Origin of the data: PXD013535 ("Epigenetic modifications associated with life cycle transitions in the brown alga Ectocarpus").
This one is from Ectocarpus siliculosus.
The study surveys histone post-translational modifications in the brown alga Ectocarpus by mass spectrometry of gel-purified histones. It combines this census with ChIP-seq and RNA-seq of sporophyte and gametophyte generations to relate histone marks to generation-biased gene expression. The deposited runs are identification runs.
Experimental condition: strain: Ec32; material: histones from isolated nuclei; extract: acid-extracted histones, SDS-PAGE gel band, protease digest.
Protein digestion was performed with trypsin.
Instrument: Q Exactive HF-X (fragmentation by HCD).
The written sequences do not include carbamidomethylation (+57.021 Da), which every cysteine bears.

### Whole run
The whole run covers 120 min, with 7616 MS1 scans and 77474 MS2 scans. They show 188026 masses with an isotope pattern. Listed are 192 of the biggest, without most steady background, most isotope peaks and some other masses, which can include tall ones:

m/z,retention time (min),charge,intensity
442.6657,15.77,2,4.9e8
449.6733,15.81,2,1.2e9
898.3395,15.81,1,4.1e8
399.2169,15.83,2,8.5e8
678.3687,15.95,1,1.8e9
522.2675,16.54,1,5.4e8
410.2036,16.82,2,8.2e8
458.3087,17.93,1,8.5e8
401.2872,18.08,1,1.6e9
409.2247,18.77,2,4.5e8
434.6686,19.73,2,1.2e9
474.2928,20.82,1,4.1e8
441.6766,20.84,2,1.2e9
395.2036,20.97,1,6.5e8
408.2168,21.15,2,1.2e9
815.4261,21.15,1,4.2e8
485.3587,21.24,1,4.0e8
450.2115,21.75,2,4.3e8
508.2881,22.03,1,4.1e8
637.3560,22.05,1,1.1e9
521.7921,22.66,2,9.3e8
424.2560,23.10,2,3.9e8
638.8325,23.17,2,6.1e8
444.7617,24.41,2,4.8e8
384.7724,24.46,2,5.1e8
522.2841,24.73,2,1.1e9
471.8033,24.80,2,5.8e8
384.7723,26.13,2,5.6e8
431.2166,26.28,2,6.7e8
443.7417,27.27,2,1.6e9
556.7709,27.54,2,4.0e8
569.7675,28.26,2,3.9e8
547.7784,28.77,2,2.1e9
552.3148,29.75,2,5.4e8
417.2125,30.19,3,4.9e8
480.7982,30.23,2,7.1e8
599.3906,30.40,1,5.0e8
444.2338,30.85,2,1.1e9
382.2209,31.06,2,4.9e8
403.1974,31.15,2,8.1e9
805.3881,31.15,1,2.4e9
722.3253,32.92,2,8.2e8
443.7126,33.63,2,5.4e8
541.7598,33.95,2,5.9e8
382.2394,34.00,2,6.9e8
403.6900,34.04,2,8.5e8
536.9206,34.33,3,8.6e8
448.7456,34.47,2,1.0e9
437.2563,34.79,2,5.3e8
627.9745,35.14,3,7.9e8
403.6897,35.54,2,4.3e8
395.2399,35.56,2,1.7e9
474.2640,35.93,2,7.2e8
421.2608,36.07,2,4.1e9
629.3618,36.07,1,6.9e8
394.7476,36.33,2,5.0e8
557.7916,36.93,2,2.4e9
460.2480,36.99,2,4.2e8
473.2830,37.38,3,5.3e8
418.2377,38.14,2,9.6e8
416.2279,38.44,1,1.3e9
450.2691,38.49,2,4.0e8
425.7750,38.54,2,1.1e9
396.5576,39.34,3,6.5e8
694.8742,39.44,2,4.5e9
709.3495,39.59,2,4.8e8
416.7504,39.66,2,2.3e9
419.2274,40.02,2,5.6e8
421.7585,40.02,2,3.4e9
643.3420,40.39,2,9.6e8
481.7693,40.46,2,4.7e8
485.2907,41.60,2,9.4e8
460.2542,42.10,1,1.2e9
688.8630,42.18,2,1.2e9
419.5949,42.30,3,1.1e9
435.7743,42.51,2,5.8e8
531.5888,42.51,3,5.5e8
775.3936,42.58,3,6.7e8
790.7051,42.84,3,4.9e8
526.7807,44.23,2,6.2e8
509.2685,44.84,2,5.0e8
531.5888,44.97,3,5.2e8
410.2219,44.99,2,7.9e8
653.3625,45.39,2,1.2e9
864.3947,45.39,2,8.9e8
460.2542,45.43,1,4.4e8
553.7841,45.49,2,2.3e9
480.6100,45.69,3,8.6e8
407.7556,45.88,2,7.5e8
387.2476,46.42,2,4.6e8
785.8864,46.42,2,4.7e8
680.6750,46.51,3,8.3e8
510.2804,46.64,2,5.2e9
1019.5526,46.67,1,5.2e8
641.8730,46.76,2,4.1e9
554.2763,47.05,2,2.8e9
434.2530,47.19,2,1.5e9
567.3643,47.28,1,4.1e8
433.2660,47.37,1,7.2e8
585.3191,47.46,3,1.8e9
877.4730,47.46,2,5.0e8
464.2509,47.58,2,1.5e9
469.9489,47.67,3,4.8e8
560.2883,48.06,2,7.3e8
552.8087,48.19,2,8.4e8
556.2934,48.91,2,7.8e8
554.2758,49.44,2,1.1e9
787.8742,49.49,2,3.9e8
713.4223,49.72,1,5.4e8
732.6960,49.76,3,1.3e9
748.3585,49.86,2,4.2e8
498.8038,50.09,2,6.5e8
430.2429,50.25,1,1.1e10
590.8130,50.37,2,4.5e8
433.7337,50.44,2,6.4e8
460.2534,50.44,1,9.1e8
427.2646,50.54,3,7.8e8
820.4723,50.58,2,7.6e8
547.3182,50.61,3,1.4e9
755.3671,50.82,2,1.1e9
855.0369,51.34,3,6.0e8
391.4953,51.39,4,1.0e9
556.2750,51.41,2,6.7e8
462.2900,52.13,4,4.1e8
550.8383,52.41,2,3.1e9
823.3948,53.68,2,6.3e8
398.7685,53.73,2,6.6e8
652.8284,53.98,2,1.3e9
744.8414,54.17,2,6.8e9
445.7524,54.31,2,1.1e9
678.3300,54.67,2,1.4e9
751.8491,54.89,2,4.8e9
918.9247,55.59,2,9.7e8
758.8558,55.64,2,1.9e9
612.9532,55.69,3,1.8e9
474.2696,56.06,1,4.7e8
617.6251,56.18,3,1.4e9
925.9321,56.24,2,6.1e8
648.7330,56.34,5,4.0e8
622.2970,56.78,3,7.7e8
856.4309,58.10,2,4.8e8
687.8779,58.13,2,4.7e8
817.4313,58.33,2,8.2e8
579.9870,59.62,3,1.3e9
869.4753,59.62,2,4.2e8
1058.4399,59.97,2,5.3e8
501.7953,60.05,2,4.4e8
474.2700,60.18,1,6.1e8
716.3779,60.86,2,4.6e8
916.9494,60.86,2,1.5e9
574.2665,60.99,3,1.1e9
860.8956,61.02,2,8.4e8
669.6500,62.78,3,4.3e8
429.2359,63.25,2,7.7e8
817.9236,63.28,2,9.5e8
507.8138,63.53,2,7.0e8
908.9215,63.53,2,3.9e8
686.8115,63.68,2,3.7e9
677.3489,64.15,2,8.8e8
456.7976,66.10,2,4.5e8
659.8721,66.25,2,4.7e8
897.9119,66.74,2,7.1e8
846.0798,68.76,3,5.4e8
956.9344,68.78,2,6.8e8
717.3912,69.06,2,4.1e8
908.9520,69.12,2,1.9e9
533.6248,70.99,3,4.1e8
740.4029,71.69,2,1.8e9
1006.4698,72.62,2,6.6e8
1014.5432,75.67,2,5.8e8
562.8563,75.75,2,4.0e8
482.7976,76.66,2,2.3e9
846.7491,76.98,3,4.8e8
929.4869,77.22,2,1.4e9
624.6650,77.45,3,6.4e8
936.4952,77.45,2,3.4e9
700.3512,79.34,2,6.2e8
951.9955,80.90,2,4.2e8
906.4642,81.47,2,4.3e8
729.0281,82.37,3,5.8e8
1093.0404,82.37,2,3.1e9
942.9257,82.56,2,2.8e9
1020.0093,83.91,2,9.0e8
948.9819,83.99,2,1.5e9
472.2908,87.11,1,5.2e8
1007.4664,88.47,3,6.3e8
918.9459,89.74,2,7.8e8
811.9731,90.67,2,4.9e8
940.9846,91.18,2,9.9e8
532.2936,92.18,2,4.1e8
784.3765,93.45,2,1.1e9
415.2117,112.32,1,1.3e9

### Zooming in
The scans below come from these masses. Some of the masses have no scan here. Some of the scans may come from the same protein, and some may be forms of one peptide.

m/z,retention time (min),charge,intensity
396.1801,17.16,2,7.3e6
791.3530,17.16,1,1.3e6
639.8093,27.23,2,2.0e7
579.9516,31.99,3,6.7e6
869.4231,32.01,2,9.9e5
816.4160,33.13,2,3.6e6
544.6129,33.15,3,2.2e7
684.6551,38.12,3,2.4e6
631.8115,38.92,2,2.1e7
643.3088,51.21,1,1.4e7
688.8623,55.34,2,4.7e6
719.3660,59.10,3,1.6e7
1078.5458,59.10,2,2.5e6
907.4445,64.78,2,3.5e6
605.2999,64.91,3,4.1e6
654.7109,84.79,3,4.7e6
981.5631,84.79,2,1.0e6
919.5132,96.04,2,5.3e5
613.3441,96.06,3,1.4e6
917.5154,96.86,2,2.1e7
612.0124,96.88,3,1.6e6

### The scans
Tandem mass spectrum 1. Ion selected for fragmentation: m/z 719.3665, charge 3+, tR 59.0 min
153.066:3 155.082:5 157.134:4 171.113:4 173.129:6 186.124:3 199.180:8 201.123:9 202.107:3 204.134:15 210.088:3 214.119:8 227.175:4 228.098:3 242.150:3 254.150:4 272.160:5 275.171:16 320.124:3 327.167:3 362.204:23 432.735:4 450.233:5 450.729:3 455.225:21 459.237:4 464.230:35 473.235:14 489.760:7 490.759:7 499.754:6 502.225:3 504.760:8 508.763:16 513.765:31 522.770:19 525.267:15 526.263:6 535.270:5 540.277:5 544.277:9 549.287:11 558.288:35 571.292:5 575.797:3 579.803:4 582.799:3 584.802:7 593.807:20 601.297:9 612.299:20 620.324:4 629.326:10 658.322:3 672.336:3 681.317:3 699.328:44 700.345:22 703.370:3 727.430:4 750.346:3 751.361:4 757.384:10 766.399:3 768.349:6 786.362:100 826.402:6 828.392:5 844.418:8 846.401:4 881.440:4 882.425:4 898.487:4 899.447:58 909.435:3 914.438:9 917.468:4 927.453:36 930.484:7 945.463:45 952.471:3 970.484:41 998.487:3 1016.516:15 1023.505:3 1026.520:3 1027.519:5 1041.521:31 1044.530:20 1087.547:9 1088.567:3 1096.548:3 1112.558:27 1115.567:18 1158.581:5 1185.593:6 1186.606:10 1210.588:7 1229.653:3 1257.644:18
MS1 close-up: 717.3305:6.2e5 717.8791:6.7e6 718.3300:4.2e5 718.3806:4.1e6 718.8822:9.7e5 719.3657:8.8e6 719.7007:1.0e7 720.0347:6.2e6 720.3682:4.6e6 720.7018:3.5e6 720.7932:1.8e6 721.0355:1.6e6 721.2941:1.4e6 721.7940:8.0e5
Best match: VSREEVGSTVAAALSSSYSAGK
Posterior probability: 99%
Matched peaks:
786.362	y8
899.447	y9
945.463	b9
699.328	y7
970.484	y10
927.453	b9-H2O
558.288	b11 2+
464.230	b9-H2O 2+
1041.521	y11
513.765	b10-H2O 2+
1112.558	y12
362.204	y4
455.225	b4-NH3
1044.530	b10
612.299	y6
593.807	b12 2+
522.770	b10 2+
1257.644	b13
1115.567	b11
275.171	y3
525.267	y5
204.134	y2
473.235	b9 2+
549.287	b11-H2O 2+
1186.606	b12
757.384	b7
629.326	b13 2+
201.123	int TV
601.297	b5
844.418	b8
214.119	int AAA
584.802	b12-H2O 2+
173.129	int TV-CO
768.349	y8-H2O
826.402	b8-H2O
272.160	int TVA
917.468	a9
254.150	int TVA-H2O
171.113	int VA
620.324	b13-H2O 2+
882.425	y9-NH3
881.440	y9-H2O
1229.653	a13
242.150	int VAA
1023.505	y11-H2O
186.124	y2-H2O
952.471	y10-H2O
681.317	y7-H2O
1026.520	b10-H2O
502.225	int SREE

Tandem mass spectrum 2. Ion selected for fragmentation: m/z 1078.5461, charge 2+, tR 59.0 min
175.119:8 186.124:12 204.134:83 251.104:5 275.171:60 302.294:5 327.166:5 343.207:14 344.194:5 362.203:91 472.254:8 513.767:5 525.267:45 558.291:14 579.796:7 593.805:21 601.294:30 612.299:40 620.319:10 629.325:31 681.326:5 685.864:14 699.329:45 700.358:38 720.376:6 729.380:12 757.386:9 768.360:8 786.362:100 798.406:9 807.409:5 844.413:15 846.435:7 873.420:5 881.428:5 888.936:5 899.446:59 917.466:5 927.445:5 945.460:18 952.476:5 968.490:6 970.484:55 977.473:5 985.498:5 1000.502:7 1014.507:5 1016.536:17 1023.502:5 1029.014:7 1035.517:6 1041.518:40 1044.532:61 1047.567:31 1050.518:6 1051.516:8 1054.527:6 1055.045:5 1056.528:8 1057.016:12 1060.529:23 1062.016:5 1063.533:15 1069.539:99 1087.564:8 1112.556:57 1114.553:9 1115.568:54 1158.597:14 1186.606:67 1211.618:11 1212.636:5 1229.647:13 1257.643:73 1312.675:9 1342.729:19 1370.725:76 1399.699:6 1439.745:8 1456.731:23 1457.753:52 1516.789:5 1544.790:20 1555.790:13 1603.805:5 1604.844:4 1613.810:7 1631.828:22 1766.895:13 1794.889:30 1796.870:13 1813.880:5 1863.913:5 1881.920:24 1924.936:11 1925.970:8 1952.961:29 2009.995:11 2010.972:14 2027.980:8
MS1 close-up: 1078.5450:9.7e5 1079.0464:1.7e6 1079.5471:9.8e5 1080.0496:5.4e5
The same neutral mass as scan 1, in a different charge state and at about the same time. The peaks in common include scan 1's y5, y6, y7, y8, y9, y10, y11 and y12.
Best match: VSREEVGSTVAAALSSSYSAGK
Posterior probability: 99%
Matched peaks:
786.362	y8
1069.539	parent-H2O 2+
362.203	y4
204.134	y2
1370.725	b14
1257.643	b13
1186.606	b12
1044.532	b10
275.171	y3
899.446	y9
1112.556	y12
970.484	y10
1115.568	b11
1457.753	b15
699.329	y7
525.267	y5
1041.518	y11
612.299	y6
700.358	b6
629.325	b13 2+
601.294	b5
1794.889	b18
1952.961	b20
1881.920	b19
1456.731	y16
1631.828	b17
593.805	b12 2+
1544.790	b16
1342.729	a14
945.460	b9
1016.536	a10
844.413	b8
343.207	b3
558.291	b11 2+
685.864	b14 2+
1796.870	y19-NH3
1555.790	y17
1229.647	a13
1766.895	a18
186.124	y2-H2O
729.380	b15 2+
2009.995	b21
1211.618	y13
620.319	b13-H2O 2+
1312.675	y14
757.386	b7
768.360	y8-H2O
472.254	b4
1439.745	b15-H2O
1029.014	y21 2+
1613.810	b17-H2O
720.376	b15-H2O 2+
1399.699	y15
888.936	b18-H2O 2+
917.466	a9
985.498	y20 2+
344.194	y4-H2O
1516.789	a16
807.409	b17-H2O 2+
681.326	y7-H2O
1813.880	y19
927.445	b9-H2O
1863.913	b19-H2O
251.104	int SY
952.476	y10-H2O
1023.502	y11-H2O
881.428	y9-H2O

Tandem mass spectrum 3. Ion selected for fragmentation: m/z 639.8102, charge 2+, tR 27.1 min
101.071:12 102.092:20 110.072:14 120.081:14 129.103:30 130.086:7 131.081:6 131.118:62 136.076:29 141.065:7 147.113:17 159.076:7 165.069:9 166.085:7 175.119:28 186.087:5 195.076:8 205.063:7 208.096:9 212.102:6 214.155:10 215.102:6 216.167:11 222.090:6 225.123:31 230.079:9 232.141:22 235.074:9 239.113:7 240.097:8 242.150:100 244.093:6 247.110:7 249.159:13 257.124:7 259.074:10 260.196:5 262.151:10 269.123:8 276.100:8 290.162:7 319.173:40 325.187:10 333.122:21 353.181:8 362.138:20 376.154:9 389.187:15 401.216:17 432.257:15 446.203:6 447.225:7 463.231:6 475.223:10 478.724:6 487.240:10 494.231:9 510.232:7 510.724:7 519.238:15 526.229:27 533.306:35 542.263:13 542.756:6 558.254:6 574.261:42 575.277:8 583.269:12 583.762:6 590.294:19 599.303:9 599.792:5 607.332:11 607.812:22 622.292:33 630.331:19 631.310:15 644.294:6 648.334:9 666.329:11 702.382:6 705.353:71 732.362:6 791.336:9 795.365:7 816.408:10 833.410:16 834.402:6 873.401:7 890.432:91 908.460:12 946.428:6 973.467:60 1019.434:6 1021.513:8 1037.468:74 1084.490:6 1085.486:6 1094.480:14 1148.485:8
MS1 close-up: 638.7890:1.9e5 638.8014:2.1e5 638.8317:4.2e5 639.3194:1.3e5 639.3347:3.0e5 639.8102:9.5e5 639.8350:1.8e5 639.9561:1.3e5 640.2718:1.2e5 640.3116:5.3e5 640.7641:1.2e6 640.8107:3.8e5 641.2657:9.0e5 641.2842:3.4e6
Best match: LQM[Oxidation]GQGDTLSGR
Posterior probability: 99%
Matched peaks:
242.150	b2
890.432	y9
1037.468	y10
705.353	y7
973.467	y10-CH4SO
574.261	b5
319.173	y3
533.306	y5
225.123	b2-NH3
175.119	y1
607.812	parent-CH4SO 2+
232.141	y2
333.122	int QM[Oxidation]G
833.410	y8
389.187	b3
519.238	y10 2+
631.310	y6-NH3
432.257	y4
583.269	y11 2+
101.071	immonium Q
487.240	y10-CH4SO 2+
325.187	b3-CH4SO
214.155	a2
648.334	y6
276.100	int QM[Oxidation]
353.181	y7 2+
873.401	y9-NH3
510.232	y10-H2O 2+
510.724	y10-NH3 2+
205.063	int M[Oxidation]G
446.203	b4
186.087	int GQ

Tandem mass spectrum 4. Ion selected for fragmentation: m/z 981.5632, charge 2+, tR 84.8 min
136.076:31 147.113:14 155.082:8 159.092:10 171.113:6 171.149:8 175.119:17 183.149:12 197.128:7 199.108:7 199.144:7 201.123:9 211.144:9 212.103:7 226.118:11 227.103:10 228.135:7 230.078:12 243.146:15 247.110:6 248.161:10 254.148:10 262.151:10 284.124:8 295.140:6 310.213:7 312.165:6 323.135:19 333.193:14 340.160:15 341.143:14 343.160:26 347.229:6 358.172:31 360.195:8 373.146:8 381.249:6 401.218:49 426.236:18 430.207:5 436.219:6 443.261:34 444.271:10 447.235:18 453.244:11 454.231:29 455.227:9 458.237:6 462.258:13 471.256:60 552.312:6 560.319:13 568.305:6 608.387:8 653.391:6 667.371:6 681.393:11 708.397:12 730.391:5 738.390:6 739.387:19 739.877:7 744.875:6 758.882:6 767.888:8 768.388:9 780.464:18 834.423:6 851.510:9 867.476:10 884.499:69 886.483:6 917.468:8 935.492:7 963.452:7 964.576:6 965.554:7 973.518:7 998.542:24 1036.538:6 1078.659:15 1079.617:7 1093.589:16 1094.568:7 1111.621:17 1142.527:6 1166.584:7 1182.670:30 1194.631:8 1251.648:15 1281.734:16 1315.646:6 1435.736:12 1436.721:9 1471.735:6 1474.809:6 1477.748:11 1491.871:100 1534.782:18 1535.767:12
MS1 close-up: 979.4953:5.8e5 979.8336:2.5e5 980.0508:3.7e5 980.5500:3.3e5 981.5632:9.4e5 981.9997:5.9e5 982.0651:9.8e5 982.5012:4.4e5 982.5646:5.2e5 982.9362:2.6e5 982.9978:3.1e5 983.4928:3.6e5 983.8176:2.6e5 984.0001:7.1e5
Best match: KNDIPIVALNPGGILNWK
Posterior probability: 99%
Matched peaks:
1491.871	y14
884.499	y8
471.256	b4
443.261	a4
358.172	b3
1182.670	y11
454.231	b4-NH3
343.160	int NDI
998.542	y9
780.464	b7
447.235	y3
1111.621	y10
1281.734	y12
340.160	b3-H2O
243.146	b2
341.143	b3-NH3
333.193	y2
147.113	y1
560.319	y4
230.078	int ND
183.149	int IP-CO
226.118	b2-NH3
453.244	b4-H2O
681.393	b6
867.476	y8-NH3
159.092	immonium W
211.144	int IP
155.082	int PG
310.213	int PIV
212.103	int NP
228.135	int LN
552.312	int PGGILN
381.249	int PIVA
964.576	b9
171.113	int VA
568.305	b5
430.207	y3-NH3

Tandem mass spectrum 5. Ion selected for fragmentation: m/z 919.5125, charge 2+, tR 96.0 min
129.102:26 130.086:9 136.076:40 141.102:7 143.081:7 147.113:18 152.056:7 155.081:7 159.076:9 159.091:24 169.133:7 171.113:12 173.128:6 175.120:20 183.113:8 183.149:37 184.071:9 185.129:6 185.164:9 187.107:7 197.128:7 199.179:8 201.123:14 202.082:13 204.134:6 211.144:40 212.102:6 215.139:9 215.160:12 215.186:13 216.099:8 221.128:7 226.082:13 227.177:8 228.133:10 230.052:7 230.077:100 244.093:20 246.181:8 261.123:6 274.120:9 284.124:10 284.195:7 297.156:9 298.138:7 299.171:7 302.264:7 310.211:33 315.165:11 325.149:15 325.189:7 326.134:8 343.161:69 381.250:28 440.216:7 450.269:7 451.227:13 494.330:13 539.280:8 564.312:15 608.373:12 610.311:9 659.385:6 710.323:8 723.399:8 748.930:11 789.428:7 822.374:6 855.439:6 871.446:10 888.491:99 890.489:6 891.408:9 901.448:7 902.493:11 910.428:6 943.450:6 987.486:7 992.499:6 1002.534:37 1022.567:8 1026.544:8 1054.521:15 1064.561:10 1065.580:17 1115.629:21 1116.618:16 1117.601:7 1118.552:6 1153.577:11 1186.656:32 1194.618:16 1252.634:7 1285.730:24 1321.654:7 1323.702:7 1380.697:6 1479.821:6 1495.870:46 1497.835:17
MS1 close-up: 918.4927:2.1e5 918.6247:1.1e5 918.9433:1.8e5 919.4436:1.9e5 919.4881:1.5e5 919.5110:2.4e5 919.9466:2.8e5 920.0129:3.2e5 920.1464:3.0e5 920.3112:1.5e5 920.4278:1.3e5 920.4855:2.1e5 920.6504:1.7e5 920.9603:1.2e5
Best match: NDIPIVALNPGGILNW[Trp->Kynurenin]K
Posterior probability: 90%
Matched peaks:
230.077	b2
888.491	y8
343.161	b3
1495.870	y14
1002.534	y9
310.211	int PIV
1186.656	y11
381.250	int PIVA
129.102	y1-H2O
159.091	immonium W
1285.730	y12
1115.629	y10
147.113	y1
564.312	y4
325.149	b3-H2O
451.227	y3
494.330	int PIVAL
202.082	a2
608.373	int PIVALN
315.165	a3
228.133	int GGI
130.086	y1-NH3
326.134	b3-NH3
723.399	b7
440.216	b4
299.171	int ALN
325.189	int LNP
284.195	int IVA
212.102	int PGG

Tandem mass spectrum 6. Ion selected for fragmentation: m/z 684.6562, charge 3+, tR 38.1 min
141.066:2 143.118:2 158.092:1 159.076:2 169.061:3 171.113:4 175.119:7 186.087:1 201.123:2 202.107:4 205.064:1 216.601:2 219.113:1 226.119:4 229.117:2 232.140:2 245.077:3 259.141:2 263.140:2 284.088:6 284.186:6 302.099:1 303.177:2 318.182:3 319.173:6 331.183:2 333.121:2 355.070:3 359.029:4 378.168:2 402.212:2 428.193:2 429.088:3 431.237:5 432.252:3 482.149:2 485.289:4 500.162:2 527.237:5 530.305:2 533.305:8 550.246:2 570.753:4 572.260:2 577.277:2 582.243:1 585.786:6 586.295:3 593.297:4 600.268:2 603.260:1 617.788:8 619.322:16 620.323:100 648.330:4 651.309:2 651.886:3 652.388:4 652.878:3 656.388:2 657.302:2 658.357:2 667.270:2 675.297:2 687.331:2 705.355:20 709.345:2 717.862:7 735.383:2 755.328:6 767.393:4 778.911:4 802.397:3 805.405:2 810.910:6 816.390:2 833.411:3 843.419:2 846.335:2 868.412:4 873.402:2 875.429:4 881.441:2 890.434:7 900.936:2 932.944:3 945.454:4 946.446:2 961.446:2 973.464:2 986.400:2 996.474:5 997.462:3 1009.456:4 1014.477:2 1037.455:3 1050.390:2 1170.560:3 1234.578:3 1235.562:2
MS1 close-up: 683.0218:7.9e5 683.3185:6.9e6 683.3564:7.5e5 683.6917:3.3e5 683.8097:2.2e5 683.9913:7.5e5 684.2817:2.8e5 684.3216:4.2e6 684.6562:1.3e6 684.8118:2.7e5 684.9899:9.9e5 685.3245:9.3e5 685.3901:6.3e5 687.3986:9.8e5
Best match: EGDESVRLQM[Oxidation]GQGDTLSGR isolated at M+1
Posterior probability: 99%
Matched peaks:
705.355	y7
533.305	y5
175.119	y1
890.434	y9
717.862	y13 2+
284.088	b3-H2O
810.910	y15 2+
319.173	y3
755.328	b7-H2O
996.474	b9-H2O
767.393	y14 2+
648.330	y6
868.412	b8-H2O
875.429	y16 2+
778.911	y15-CH4SO 2+
169.061	b2-H2O
833.411	y8
997.462	b9-NH3
432.252	y4
802.397	y15-NH3 2+
932.944	y17 2+
1037.455	y10
961.446	y18 2+
816.390	y8-NH3
709.345	y13-NH3 2+
1014.477	b9
500.162	b5-H2O
159.076	a2
378.168	b7-H2O 2+
572.260	b10-H2O 2+
973.464	y10-CH4SO
333.121	int QM[Oxidation]G
873.402	y9-NH3
687.331	y7-H2O
232.140	y2
158.092	y1-NH3
302.099	b3

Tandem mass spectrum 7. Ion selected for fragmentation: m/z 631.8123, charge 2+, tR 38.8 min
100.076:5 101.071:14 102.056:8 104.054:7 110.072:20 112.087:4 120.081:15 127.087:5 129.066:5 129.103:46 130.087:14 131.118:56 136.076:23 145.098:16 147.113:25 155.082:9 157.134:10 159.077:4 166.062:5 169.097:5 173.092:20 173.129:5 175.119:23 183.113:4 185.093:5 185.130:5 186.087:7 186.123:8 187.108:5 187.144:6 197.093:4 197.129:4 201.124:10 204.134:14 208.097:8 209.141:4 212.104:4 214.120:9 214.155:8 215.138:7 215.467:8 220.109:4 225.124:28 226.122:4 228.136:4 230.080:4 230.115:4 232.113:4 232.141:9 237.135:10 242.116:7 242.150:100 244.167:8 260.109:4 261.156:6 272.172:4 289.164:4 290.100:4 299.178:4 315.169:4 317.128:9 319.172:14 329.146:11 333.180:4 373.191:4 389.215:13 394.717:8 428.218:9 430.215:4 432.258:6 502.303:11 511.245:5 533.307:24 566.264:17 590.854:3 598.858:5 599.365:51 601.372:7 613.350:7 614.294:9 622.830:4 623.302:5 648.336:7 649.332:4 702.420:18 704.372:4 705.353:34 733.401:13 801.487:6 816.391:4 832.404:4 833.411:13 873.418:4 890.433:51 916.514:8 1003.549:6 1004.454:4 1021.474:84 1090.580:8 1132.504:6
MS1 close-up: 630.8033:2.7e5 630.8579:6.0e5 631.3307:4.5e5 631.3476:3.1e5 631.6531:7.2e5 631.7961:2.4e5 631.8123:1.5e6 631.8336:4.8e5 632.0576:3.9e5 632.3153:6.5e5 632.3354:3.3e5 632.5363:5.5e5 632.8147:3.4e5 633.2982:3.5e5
Relative to scan 3, the neutral mass is about 16.00 Da lighter. Shared peaks include that scan's y2, y3, y4, y5, y6, y7, y8 and y9. Moved by the same mass, divided by the ion's charge: that scan's b3 to 373.191, b4 to 430.215, y10 to 1021.474, y10 2+ to 511.245.
Best match: LQMGQGDTLSGR
Posterior probability: 99%
Matched peaks:
242.150	b2
1021.474	y10
890.433	y9
705.353	y7
225.124	b2-NH3
533.307	y5
175.119	y1
566.264	y11-H2O 2+
319.172	y3
101.071	immonium Q
833.411	y8
317.128	int QMG
232.141	y2
214.155	a2
104.054	immonium M
648.336	y6
1132.504	y11-NH3
432.258	y4
623.302	parent-NH3 2+
511.245	y10 2+
816.391	y8-NH3
430.215	b4
373.191	b3
873.418	y9-NH3
112.087	immonium R-NH3
1004.454	y10-NH3

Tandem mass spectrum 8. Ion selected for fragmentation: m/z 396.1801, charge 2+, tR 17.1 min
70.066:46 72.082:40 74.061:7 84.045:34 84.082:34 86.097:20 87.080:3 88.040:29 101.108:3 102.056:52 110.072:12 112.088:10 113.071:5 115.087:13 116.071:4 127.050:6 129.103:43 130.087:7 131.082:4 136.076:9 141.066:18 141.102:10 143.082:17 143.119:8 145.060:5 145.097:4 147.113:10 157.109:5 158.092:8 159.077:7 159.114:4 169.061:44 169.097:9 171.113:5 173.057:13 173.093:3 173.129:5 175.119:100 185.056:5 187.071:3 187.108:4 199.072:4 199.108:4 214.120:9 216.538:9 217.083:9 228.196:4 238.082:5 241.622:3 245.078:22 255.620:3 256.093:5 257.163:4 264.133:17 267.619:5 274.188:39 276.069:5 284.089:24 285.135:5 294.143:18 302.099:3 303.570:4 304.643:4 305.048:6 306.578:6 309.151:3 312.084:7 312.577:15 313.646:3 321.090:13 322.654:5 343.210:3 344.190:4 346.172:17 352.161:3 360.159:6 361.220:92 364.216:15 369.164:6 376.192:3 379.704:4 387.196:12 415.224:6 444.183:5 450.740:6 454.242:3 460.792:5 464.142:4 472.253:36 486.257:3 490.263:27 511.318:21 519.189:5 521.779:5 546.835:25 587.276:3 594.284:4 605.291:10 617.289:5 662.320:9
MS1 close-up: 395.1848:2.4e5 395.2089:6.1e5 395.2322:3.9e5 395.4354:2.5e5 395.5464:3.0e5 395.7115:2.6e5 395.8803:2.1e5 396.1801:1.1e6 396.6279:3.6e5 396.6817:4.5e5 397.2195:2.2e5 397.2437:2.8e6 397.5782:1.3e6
Best match: EGDESVR
Posterior probability: 95%
Matched peaks:
175.119	y1
361.220	y3
102.056	a1
169.061	b2-H2O
72.082	immonium V
274.188	y2
472.253	y4-H2O
84.045	immonium E-H2O
88.040	immonium D
490.263	y4
284.089	b3-H2O
245.078	int DE
294.143	y5-H2O 2+
173.057	int GD
605.291	y5
112.088	immonium R-NH3
217.083	int ES
169.097	int SV-H2O
158.092	y1-NH3
159.077	a2
145.060	int GD-CO
322.654	y6-H2O 2+
157.109	y1-H2O
199.072	int ES-H2O
187.108	int SV
344.190	y3-NH3
257.163	y2-NH3
159.114	int SV-CO
343.210	y3-H2O
187.071	b2
302.099	b3
587.276	y5-H2O

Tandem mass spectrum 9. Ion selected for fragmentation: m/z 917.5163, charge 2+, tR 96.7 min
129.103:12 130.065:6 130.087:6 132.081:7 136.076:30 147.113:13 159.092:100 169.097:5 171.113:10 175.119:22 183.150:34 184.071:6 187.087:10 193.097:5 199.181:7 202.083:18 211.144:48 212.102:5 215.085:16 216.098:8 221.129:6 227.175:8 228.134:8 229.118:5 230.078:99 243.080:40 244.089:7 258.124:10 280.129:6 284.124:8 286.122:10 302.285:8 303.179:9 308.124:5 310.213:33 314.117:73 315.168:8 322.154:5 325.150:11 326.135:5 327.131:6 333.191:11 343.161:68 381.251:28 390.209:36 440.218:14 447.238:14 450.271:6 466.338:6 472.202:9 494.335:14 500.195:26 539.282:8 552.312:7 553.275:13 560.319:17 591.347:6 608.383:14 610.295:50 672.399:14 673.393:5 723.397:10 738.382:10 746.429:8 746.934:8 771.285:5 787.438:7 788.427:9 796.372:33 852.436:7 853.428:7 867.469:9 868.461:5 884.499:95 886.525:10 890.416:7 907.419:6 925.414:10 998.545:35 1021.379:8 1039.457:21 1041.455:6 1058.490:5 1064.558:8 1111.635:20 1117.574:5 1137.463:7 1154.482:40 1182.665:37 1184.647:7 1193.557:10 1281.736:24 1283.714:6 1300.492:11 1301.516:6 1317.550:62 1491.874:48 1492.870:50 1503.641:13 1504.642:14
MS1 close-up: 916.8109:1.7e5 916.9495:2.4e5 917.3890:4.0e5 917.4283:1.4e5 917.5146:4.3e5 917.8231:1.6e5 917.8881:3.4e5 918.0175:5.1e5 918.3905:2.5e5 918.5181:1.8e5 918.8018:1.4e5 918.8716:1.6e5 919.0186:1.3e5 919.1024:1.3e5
Compared with scan 5, this peptide measures about 3.99 Da lighter. Shared peaks include that scan's b2, b3, b4, b7 and y1. Shifted by that mass: scan 5's y3 to 447.238, y4 to 560.319, y8 to 884.499, y9 to 998.545, y10 to 1111.635.
Best match: NDIPIVALNPGGILNWK
Posterior probability: 99%
Matched peaks:
159.092	immonium W
230.078	b2
884.499	y8
343.161	b3
1492.870	y14 13C
1491.874	y14
1182.665	y11
998.545	y9
310.213	int PIV
381.251	int PIVA
1281.736	y12
1111.635	y10
202.083	a2
560.319	y4
440.218	b4
447.238	y3
494.335	int PIVAL
147.113	y1
129.103	y1-H2O
325.150	b3-H2O
333.191	y2
723.397	b7
867.469	y8-NH3
228.134	int GGI
315.168	a3
746.934	y14 2+ 13C
746.429	y14 2+
552.312	int PGGILN
787.438	y7
130.087	y1-NH3
212.102	int PGG
326.135	b3-NH3
Another precursor seems to contribute: CVAWYDNEWGYSQR, 2+, precursor 917.39. Ions: y1 175.119, y2 303.179, y3 390.209, y4 553.275, y5 610.295, y6 796.372, y7 925.414, y8 1039.457, y9 1154.482, y10 1317.550, y11 1503.641

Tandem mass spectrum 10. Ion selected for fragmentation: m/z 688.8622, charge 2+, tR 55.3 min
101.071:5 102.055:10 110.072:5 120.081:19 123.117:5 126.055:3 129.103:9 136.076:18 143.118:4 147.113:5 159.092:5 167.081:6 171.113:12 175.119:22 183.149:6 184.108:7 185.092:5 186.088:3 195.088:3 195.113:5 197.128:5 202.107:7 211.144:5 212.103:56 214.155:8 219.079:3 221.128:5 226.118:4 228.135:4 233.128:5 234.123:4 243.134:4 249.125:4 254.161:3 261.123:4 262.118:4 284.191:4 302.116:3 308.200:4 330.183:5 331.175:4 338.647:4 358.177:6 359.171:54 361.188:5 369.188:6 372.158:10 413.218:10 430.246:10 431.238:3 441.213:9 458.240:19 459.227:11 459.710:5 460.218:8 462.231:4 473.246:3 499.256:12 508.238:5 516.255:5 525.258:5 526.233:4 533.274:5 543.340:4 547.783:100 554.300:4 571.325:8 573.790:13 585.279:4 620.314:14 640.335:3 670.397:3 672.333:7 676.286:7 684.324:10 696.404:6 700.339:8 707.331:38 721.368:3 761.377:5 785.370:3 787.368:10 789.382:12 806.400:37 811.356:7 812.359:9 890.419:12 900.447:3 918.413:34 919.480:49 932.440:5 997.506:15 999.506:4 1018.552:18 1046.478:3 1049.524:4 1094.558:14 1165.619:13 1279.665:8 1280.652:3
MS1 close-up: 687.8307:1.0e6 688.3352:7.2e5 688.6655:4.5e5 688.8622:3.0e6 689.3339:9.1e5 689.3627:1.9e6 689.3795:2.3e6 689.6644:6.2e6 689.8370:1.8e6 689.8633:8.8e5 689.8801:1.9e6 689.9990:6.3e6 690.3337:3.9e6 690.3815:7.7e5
Best match: PNFVLVSSASAER
Posterior probability: 99%
Matched peaks:
212.103	b2
359.171	b3
919.480	y9
707.331	y7
806.400	y8
175.119	y1
458.240	b4
120.081	immonium F
1018.552	y10
1165.619	y11
789.382	y8-NH3
430.246	a4
102.055	immonium E
441.213	b4-NH3
1279.665	y12
571.325	b5
184.108	a2
361.188	int NFV
462.231	y4
331.175	a3
554.300	b5-NH3
640.335	y12 2+
670.397	b6

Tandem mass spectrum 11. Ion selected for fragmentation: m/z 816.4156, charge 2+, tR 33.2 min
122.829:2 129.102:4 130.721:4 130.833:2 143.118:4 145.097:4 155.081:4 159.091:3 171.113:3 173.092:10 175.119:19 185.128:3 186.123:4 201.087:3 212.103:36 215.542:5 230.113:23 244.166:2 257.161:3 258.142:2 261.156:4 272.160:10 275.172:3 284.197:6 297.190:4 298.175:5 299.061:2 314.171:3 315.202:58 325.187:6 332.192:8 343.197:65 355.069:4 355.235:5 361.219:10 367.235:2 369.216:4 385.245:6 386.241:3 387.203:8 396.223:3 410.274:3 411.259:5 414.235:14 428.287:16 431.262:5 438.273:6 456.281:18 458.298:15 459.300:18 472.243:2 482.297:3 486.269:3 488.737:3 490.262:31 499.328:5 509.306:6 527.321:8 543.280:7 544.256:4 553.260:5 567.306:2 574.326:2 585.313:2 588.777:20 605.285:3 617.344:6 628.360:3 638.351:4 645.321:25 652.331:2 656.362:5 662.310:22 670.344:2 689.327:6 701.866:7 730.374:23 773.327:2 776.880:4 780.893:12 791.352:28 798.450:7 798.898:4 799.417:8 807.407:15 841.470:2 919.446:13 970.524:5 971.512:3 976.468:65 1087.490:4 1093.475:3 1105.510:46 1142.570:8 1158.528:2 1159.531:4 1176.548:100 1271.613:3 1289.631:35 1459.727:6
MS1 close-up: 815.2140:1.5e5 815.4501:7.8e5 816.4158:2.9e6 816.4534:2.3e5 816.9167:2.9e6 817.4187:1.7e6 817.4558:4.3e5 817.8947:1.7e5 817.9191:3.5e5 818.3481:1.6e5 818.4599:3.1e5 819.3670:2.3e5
Compared with scan 8, this peptide measures about 840.47 Da heavier. Recurring here: scan 8's y1, y3, y4 and y5. Shifted by that mass: that scan's b3 to 1142.570 (b12 here).
Best match: ATGLIAEGKEGDESVR
Posterior probability: 99%
Matched peaks:
1176.548	y11
976.468	y9
343.197	b4
315.202	a4
1105.510	y10
212.103	b3-H2O
1289.631	y12
490.262	y4
791.352	y7
645.321	y12 2+
730.374	y14 2+
230.113	b3
662.310	y6
588.777	y11 2+
175.119	y1
456.281	b5
428.287	a5
807.407	parent-H2O 2+
919.446	y8
780.893	y15 2+
361.219	y3
272.160	int TGL
173.092	b2
1142.570	b12
527.321	b6
701.866	y13 2+
284.197	int GLI
438.273	b5-H2O
385.245	int TGLI
325.187	b4-H2O
1459.727	y14
509.306	b6-H2O
970.524	b10
656.362	b7
553.260	y10 2+
355.235	int GLIA
1159.531	y11-NH3
638.351	b7-H2O
186.123	int GK
145.097	a2
155.081	b2-H2O
143.118	int GL-CO
544.256	y10-H2O 2+
257.161	y2-NH3
605.285	y5
201.087	int AE
171.113	int GL
488.737	y9 2+
314.171	int IAE
185.128	int IA
1271.613	b13
1158.528	y11-H2O
258.142	int KE
841.470	b9

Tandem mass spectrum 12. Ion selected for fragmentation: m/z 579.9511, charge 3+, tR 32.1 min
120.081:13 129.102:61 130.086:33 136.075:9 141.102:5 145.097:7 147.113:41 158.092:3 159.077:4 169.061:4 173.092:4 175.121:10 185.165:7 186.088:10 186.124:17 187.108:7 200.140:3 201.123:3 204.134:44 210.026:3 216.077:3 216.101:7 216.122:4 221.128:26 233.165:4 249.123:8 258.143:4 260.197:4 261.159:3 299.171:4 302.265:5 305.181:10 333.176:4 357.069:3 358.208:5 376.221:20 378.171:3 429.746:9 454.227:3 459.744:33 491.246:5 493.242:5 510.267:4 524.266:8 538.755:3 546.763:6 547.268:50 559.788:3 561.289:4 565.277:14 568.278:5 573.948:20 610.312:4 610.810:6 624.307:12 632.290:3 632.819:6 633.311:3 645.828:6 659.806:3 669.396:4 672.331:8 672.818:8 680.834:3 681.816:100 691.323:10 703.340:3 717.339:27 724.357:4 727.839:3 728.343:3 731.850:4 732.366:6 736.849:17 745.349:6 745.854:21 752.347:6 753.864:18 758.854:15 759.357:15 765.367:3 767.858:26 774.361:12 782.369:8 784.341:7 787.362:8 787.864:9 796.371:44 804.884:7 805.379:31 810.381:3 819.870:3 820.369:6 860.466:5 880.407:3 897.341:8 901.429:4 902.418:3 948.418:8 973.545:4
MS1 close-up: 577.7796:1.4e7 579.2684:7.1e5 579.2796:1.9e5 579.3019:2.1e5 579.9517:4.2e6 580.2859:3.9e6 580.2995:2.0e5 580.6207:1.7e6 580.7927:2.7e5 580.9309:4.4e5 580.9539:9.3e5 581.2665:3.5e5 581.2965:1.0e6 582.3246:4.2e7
Best match: TFELRRDEAEDATGK
Posterior probability: 99%
Matched peaks:
681.816	b11 2+
129.102	y1-H2O
796.371	b14 2+
204.134	y2
147.113	y1
130.086	y1-NH3
459.744	b7 2+
717.339	b12 2+
767.858	b13 2+
221.128	a2
573.948	parent-H2O 3+
376.221	y4
736.849	y13-NH3 2+
186.124	y2-H2O
759.357	b13-NH3 2+
758.854	b13-H2O 2+
120.081	immonium F
624.307	b10 2+
305.181	y3
691.323	y7
787.864	b14-NH3 2+
672.818	b11-H2O 2+
787.362	b14-H2O 2+
524.266	b8 2+
249.123	b2
672.331	y12-NH3 2+
187.108	y2-NH3
145.097	int AT-CO
820.369	y8
358.208	y4-H2O
491.246	b4
173.092	int AT
159.077	int TG
559.788	b9 2+
810.381	y14-NH3 2+
680.834	y12 2+
378.171	b3

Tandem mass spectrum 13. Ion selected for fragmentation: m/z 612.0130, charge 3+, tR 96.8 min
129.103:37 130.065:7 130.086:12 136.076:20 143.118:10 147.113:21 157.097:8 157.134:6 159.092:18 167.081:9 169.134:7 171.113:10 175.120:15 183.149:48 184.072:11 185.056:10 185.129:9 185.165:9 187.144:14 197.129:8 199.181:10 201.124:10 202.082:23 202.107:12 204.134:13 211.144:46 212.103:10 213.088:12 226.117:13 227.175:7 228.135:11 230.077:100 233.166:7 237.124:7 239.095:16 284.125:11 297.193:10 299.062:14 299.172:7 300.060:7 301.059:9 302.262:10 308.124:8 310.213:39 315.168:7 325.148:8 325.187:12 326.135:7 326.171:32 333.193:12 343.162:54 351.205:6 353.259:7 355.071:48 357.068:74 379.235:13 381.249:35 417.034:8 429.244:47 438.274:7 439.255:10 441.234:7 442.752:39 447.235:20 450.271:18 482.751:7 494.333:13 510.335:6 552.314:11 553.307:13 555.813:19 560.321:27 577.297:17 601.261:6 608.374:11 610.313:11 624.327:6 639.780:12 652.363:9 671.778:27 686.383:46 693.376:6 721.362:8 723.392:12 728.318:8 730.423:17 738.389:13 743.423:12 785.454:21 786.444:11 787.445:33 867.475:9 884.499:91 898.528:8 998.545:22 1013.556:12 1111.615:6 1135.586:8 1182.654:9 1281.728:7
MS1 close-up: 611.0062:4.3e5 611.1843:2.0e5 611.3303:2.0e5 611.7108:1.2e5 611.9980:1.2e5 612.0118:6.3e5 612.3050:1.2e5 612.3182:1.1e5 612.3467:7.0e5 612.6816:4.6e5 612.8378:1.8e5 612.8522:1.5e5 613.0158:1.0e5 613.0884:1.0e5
Same neutral mass as scan 9, in a different charge state and at about the same time. Recurring here: scan 9's y3, y4, y7, y8, y9, y10, y11 and y12.
Best match: NDIPIVALNPGGILNWK
Posterior probability: 99%
Matched peaks:
230.077	b2
884.499	y8
343.162	b3
310.213	int PIV
442.752	y8 2+
129.103	y1-H2O
381.249	int PIVA
787.445	y7
326.171	int DIP
560.321	y4
202.082	a2
998.545	y9
147.113	y1
447.235	y3
159.092	immonium W
730.423	y6
494.333	int PIVAL
553.307	b5
333.193	y2
723.392	b7
130.086	y1-NH3
325.187	int LNP
228.135	int GGI
552.314	int PGGILN
608.374	int PIVALN
212.103	int PGG
439.255	int DIPI
867.475	y8-NH3
1182.654	y11
652.363	b6
325.148	b3-H2O
1281.728	y12
299.172	int ALN
315.168	a3
438.274	int PGGIL
326.135	b3-NH3
1111.615	y10

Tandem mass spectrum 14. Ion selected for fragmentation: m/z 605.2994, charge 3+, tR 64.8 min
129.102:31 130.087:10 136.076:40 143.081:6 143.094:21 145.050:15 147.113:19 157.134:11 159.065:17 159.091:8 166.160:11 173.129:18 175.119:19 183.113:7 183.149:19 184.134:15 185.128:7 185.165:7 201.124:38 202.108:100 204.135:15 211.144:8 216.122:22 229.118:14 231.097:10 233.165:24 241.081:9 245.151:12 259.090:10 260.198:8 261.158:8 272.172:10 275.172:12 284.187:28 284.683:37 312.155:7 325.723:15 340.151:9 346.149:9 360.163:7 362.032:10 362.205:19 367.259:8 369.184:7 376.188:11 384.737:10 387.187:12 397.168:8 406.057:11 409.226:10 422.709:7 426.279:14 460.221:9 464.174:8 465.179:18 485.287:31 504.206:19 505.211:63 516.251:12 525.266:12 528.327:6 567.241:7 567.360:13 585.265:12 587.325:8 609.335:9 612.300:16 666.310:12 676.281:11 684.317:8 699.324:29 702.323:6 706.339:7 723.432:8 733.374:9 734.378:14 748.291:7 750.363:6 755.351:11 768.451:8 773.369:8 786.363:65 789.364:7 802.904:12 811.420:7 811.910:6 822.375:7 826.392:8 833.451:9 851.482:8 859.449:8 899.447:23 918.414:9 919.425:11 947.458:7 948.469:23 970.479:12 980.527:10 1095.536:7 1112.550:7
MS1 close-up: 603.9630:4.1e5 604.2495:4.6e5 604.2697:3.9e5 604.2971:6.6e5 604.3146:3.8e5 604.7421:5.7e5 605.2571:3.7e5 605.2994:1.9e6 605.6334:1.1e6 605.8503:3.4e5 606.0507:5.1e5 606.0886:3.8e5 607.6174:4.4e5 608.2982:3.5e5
Against scan 2, this peptide measures about 342.20 Da lighter. The peaks in common include scan 2's y4, y5, y6, y7, y8, y9, y10 and y12. Shifted by that mass: scan 2's b5 to 259.090 (b2 here), b10 to 702.323 (b7 here), b11 to 773.369 (b8 here).
Best match: EEVGSTVAAALSSSYSAGK
Posterior probability: 99%
Matched peaks:
786.363	y8
136.076	immonium Y
129.102	y1-H2O
699.324	y7
899.447	y9
362.205	y4
147.113	y1
612.300	y6
204.135	y2
525.266	y5
275.172	y3
970.479	y10
755.351	b8-H2O
130.087	y1-NH3
259.090	b2
231.097	a2
340.151	b3-H2O
241.081	b2-H2O
773.369	b8
826.392	b9-H2O
684.317	b7-H2O
397.168	b4-H2O
1095.536	y12-NH3
1112.550	y12
702.323	b7

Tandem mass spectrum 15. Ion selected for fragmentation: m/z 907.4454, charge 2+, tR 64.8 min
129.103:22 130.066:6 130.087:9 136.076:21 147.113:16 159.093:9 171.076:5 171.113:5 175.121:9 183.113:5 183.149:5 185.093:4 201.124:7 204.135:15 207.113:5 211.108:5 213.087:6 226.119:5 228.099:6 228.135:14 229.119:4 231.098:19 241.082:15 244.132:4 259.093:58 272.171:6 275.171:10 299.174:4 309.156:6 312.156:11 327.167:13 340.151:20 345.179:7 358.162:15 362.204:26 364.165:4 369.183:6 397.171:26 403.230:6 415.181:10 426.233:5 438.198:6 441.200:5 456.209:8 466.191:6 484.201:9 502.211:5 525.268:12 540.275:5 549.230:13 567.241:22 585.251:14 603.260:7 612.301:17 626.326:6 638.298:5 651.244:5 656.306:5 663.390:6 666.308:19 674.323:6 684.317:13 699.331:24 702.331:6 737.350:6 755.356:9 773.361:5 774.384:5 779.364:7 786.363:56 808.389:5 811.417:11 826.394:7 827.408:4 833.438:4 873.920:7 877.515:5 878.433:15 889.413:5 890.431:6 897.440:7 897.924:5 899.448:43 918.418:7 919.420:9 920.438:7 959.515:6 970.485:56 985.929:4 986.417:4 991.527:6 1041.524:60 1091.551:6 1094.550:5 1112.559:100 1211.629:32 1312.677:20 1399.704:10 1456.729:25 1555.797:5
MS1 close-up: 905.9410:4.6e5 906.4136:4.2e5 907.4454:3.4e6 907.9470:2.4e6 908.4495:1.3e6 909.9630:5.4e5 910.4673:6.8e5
The same neutral mass as scan 14, in a different charge state and at about the same time. Recurring here: that scan's y4, y5, y6, y7, y8, y9, y10 and y12.
Best match: EEVGSTVAAALSSSYSAGK
Posterior probability: 99%
Matched peaks:
1112.559	y12
1041.524	y11
259.093	b2
786.363	y8
970.485	y10
899.448	y9
1211.629	y13
362.204	y4
397.171	b4-H2O
1456.729	y16
699.331	y7
129.103	y1-H2O
136.076	immonium Y
340.151	b3-H2O
1312.677	y14
231.098	a2
612.301	y6
147.113	y1
358.162	b3
241.082	b2-H2O
204.135	y2
585.251	b6-H2O
684.317	b7-H2O
525.268	y5
1399.704	y15
275.171	y3
415.181	b4
755.356	b8-H2O
130.087	y1-NH3
484.201	b5-H2O
897.440	b10-H2O
201.124	int TV
345.179	y4-NH3
826.394	b9-H2O
603.260	b6
702.331	b7
502.211	b5
1555.797	y17
211.108	int EV-H2O
773.361	b8
171.113	int VA
183.113	int TV-H2O
1094.550	y12-H2O
229.119	int EV

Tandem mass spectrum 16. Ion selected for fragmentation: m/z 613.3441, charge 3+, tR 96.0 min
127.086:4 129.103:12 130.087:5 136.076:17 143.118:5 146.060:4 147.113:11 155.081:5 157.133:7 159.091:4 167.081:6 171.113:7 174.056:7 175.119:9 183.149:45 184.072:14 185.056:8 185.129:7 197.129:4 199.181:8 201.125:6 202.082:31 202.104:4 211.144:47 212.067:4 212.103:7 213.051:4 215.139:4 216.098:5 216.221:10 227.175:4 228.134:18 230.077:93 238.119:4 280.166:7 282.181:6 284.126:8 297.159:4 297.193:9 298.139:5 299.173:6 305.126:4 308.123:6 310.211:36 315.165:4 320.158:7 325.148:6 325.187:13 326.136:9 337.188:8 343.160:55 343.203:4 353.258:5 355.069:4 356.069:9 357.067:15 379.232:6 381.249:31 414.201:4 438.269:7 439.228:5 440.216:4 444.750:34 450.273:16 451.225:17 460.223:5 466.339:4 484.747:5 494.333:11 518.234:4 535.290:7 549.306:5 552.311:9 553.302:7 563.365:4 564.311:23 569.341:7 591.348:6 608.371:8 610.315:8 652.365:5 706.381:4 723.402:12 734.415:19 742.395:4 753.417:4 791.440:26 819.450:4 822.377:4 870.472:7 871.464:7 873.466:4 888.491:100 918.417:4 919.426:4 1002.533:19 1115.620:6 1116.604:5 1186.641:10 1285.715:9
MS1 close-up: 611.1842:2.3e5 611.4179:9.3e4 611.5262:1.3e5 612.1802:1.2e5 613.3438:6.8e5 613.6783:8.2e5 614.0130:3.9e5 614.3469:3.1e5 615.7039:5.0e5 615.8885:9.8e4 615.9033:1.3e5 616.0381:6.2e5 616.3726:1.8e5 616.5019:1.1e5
Same neutral mass as scan 5, at another charge and at about the same time. The peaks in common include that scan's b7, y1, y3, y4, y8, y9, y10 and y12.
Best match: NDIPIVALNPGGILNW[Trp->Kynurenin]K
Posterior probability: 90%
Matched peaks:
888.491	y8
230.077	b2
343.160	b3
211.144	int IP
183.149	int IP-CO
310.211	int PIV
444.750	y8 2+
381.249	int PIVA
202.082	a2
791.440	y7
564.311	y4
734.415	y6
1002.533	y9
228.134	int LN
451.225	y3
325.187	int LNP
129.103	y1-H2O
723.402	b7
494.333	int PIVAL
147.113	y1
326.136	b3-NH3
552.311	int PGGILN
1285.715	y12
608.371	int PIVALN
337.188	y2
199.181	int IL-CO
438.269	int PGGIL
171.113	int VA
212.103	int NP
185.129	int AL
535.290	b5-H2O
871.464	y8-NH3
553.302	b5
320.158	y2-NH3
157.133	int AL-CO
299.173	int ALN
1115.620	y10
325.148	b3-H2O
652.365	b6
155.081	int PG
130.087	y1-NH3
143.118	int VA-CO
212.067	b2-H2O
315.165	a3
213.051	b2-NH3
305.126	int NW[Trp->Kynurenin]
159.091	immonium W
127.086	int PG-CO
706.381	b7-NH3
440.216	b4
227.175	int IL

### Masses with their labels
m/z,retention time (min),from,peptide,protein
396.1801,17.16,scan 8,EGDESVR,NADH:ubiquinone oxidoreductase complex I (D8LEE1)
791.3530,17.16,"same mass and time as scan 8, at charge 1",EGDESVR,NADH:ubiquinone oxidoreductase complex I (D8LEE1)
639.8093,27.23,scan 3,LQM[Oxidation]GQGDTLSGR,NADH:ubiquinone oxidoreductase complex I (D8LEE1)
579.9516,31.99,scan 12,TFELRRDEAEDATGK,NADH:ubiquinone oxidoreductase complex I (D8LEE1)
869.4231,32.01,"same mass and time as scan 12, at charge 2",TFELRRDEAEDATGK,NADH:ubiquinone oxidoreductase complex I (D8LEE1)
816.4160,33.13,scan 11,ATGLIAEGKEGDESVR,NADH:ubiquinone oxidoreductase complex I (D8LEE1)
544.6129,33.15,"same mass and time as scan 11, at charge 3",ATGLIAEGKEGDESVR,NADH:ubiquinone oxidoreductase complex I (D8LEE1)
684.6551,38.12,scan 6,EGDESVRLQM[Oxidation]GQGDTLSGR isolated at M+1,NADH:ubiquinone oxidoreductase complex I (D8LEE1)
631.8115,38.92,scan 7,LQMGQGDTLSGR,NADH:ubiquinone oxidoreductase complex I (D8LEE1)
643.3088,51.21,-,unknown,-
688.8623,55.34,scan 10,PNFVLVSSASAER,NADH:ubiquinone oxidoreductase complex I (D8LEE1)
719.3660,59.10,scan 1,VSREEVGSTVAAALSSSYSAGK,NADH:ubiquinone oxidoreductase complex I (D8LEE1)
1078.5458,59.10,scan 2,VSREEVGSTVAAALSSSYSAGK,NADH:ubiquinone oxidoreductase complex I (D8LEE1)
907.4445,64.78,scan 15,EEVGSTVAAALSSSYSAGK,NADH:ubiquinone oxidoreductase complex I (D8LEE1)
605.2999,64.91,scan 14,EEVGSTVAAALSSSYSAGK,NADH:ubiquinone oxidoreductase complex I (D8LEE1)
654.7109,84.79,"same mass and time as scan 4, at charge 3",KNDIPIVALNPGGILNWK,NADH:ubiquinone oxidoreductase complex I (D8LEE1)
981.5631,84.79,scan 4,KNDIPIVALNPGGILNWK,NADH:ubiquinone oxidoreductase complex I (D8LEE1)
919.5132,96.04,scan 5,NDIPIVALNPGGILNW[Trp->Kynurenin]K,NADH:ubiquinone oxidoreductase complex I (D8LEE1)
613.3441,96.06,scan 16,NDIPIVALNPGGILNW[Trp->Kynurenin]K,NADH:ubiquinone oxidoreductase complex I (D8LEE1)
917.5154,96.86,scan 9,NDIPIVALNPGGILNWK,NADH:ubiquinone oxidoreductase complex I (D8LEE1)
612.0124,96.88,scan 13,NDIPIVALNPGGILNWK,NADH:ubiquinone oxidoreductase complex I (D8LEE1)

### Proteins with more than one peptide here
- Scans 1, 2, 3, 4, 5, 6, 7, 8, 9, 10, 11, 12, 13, 14, 15 and 16: 10 peptides of NADH:ubiquinone oxidoreductase complex I (Esi_0013_0187, D8LEE1). These scans cover residues 414-426, 436-453 and 472-536 of its 603 residues.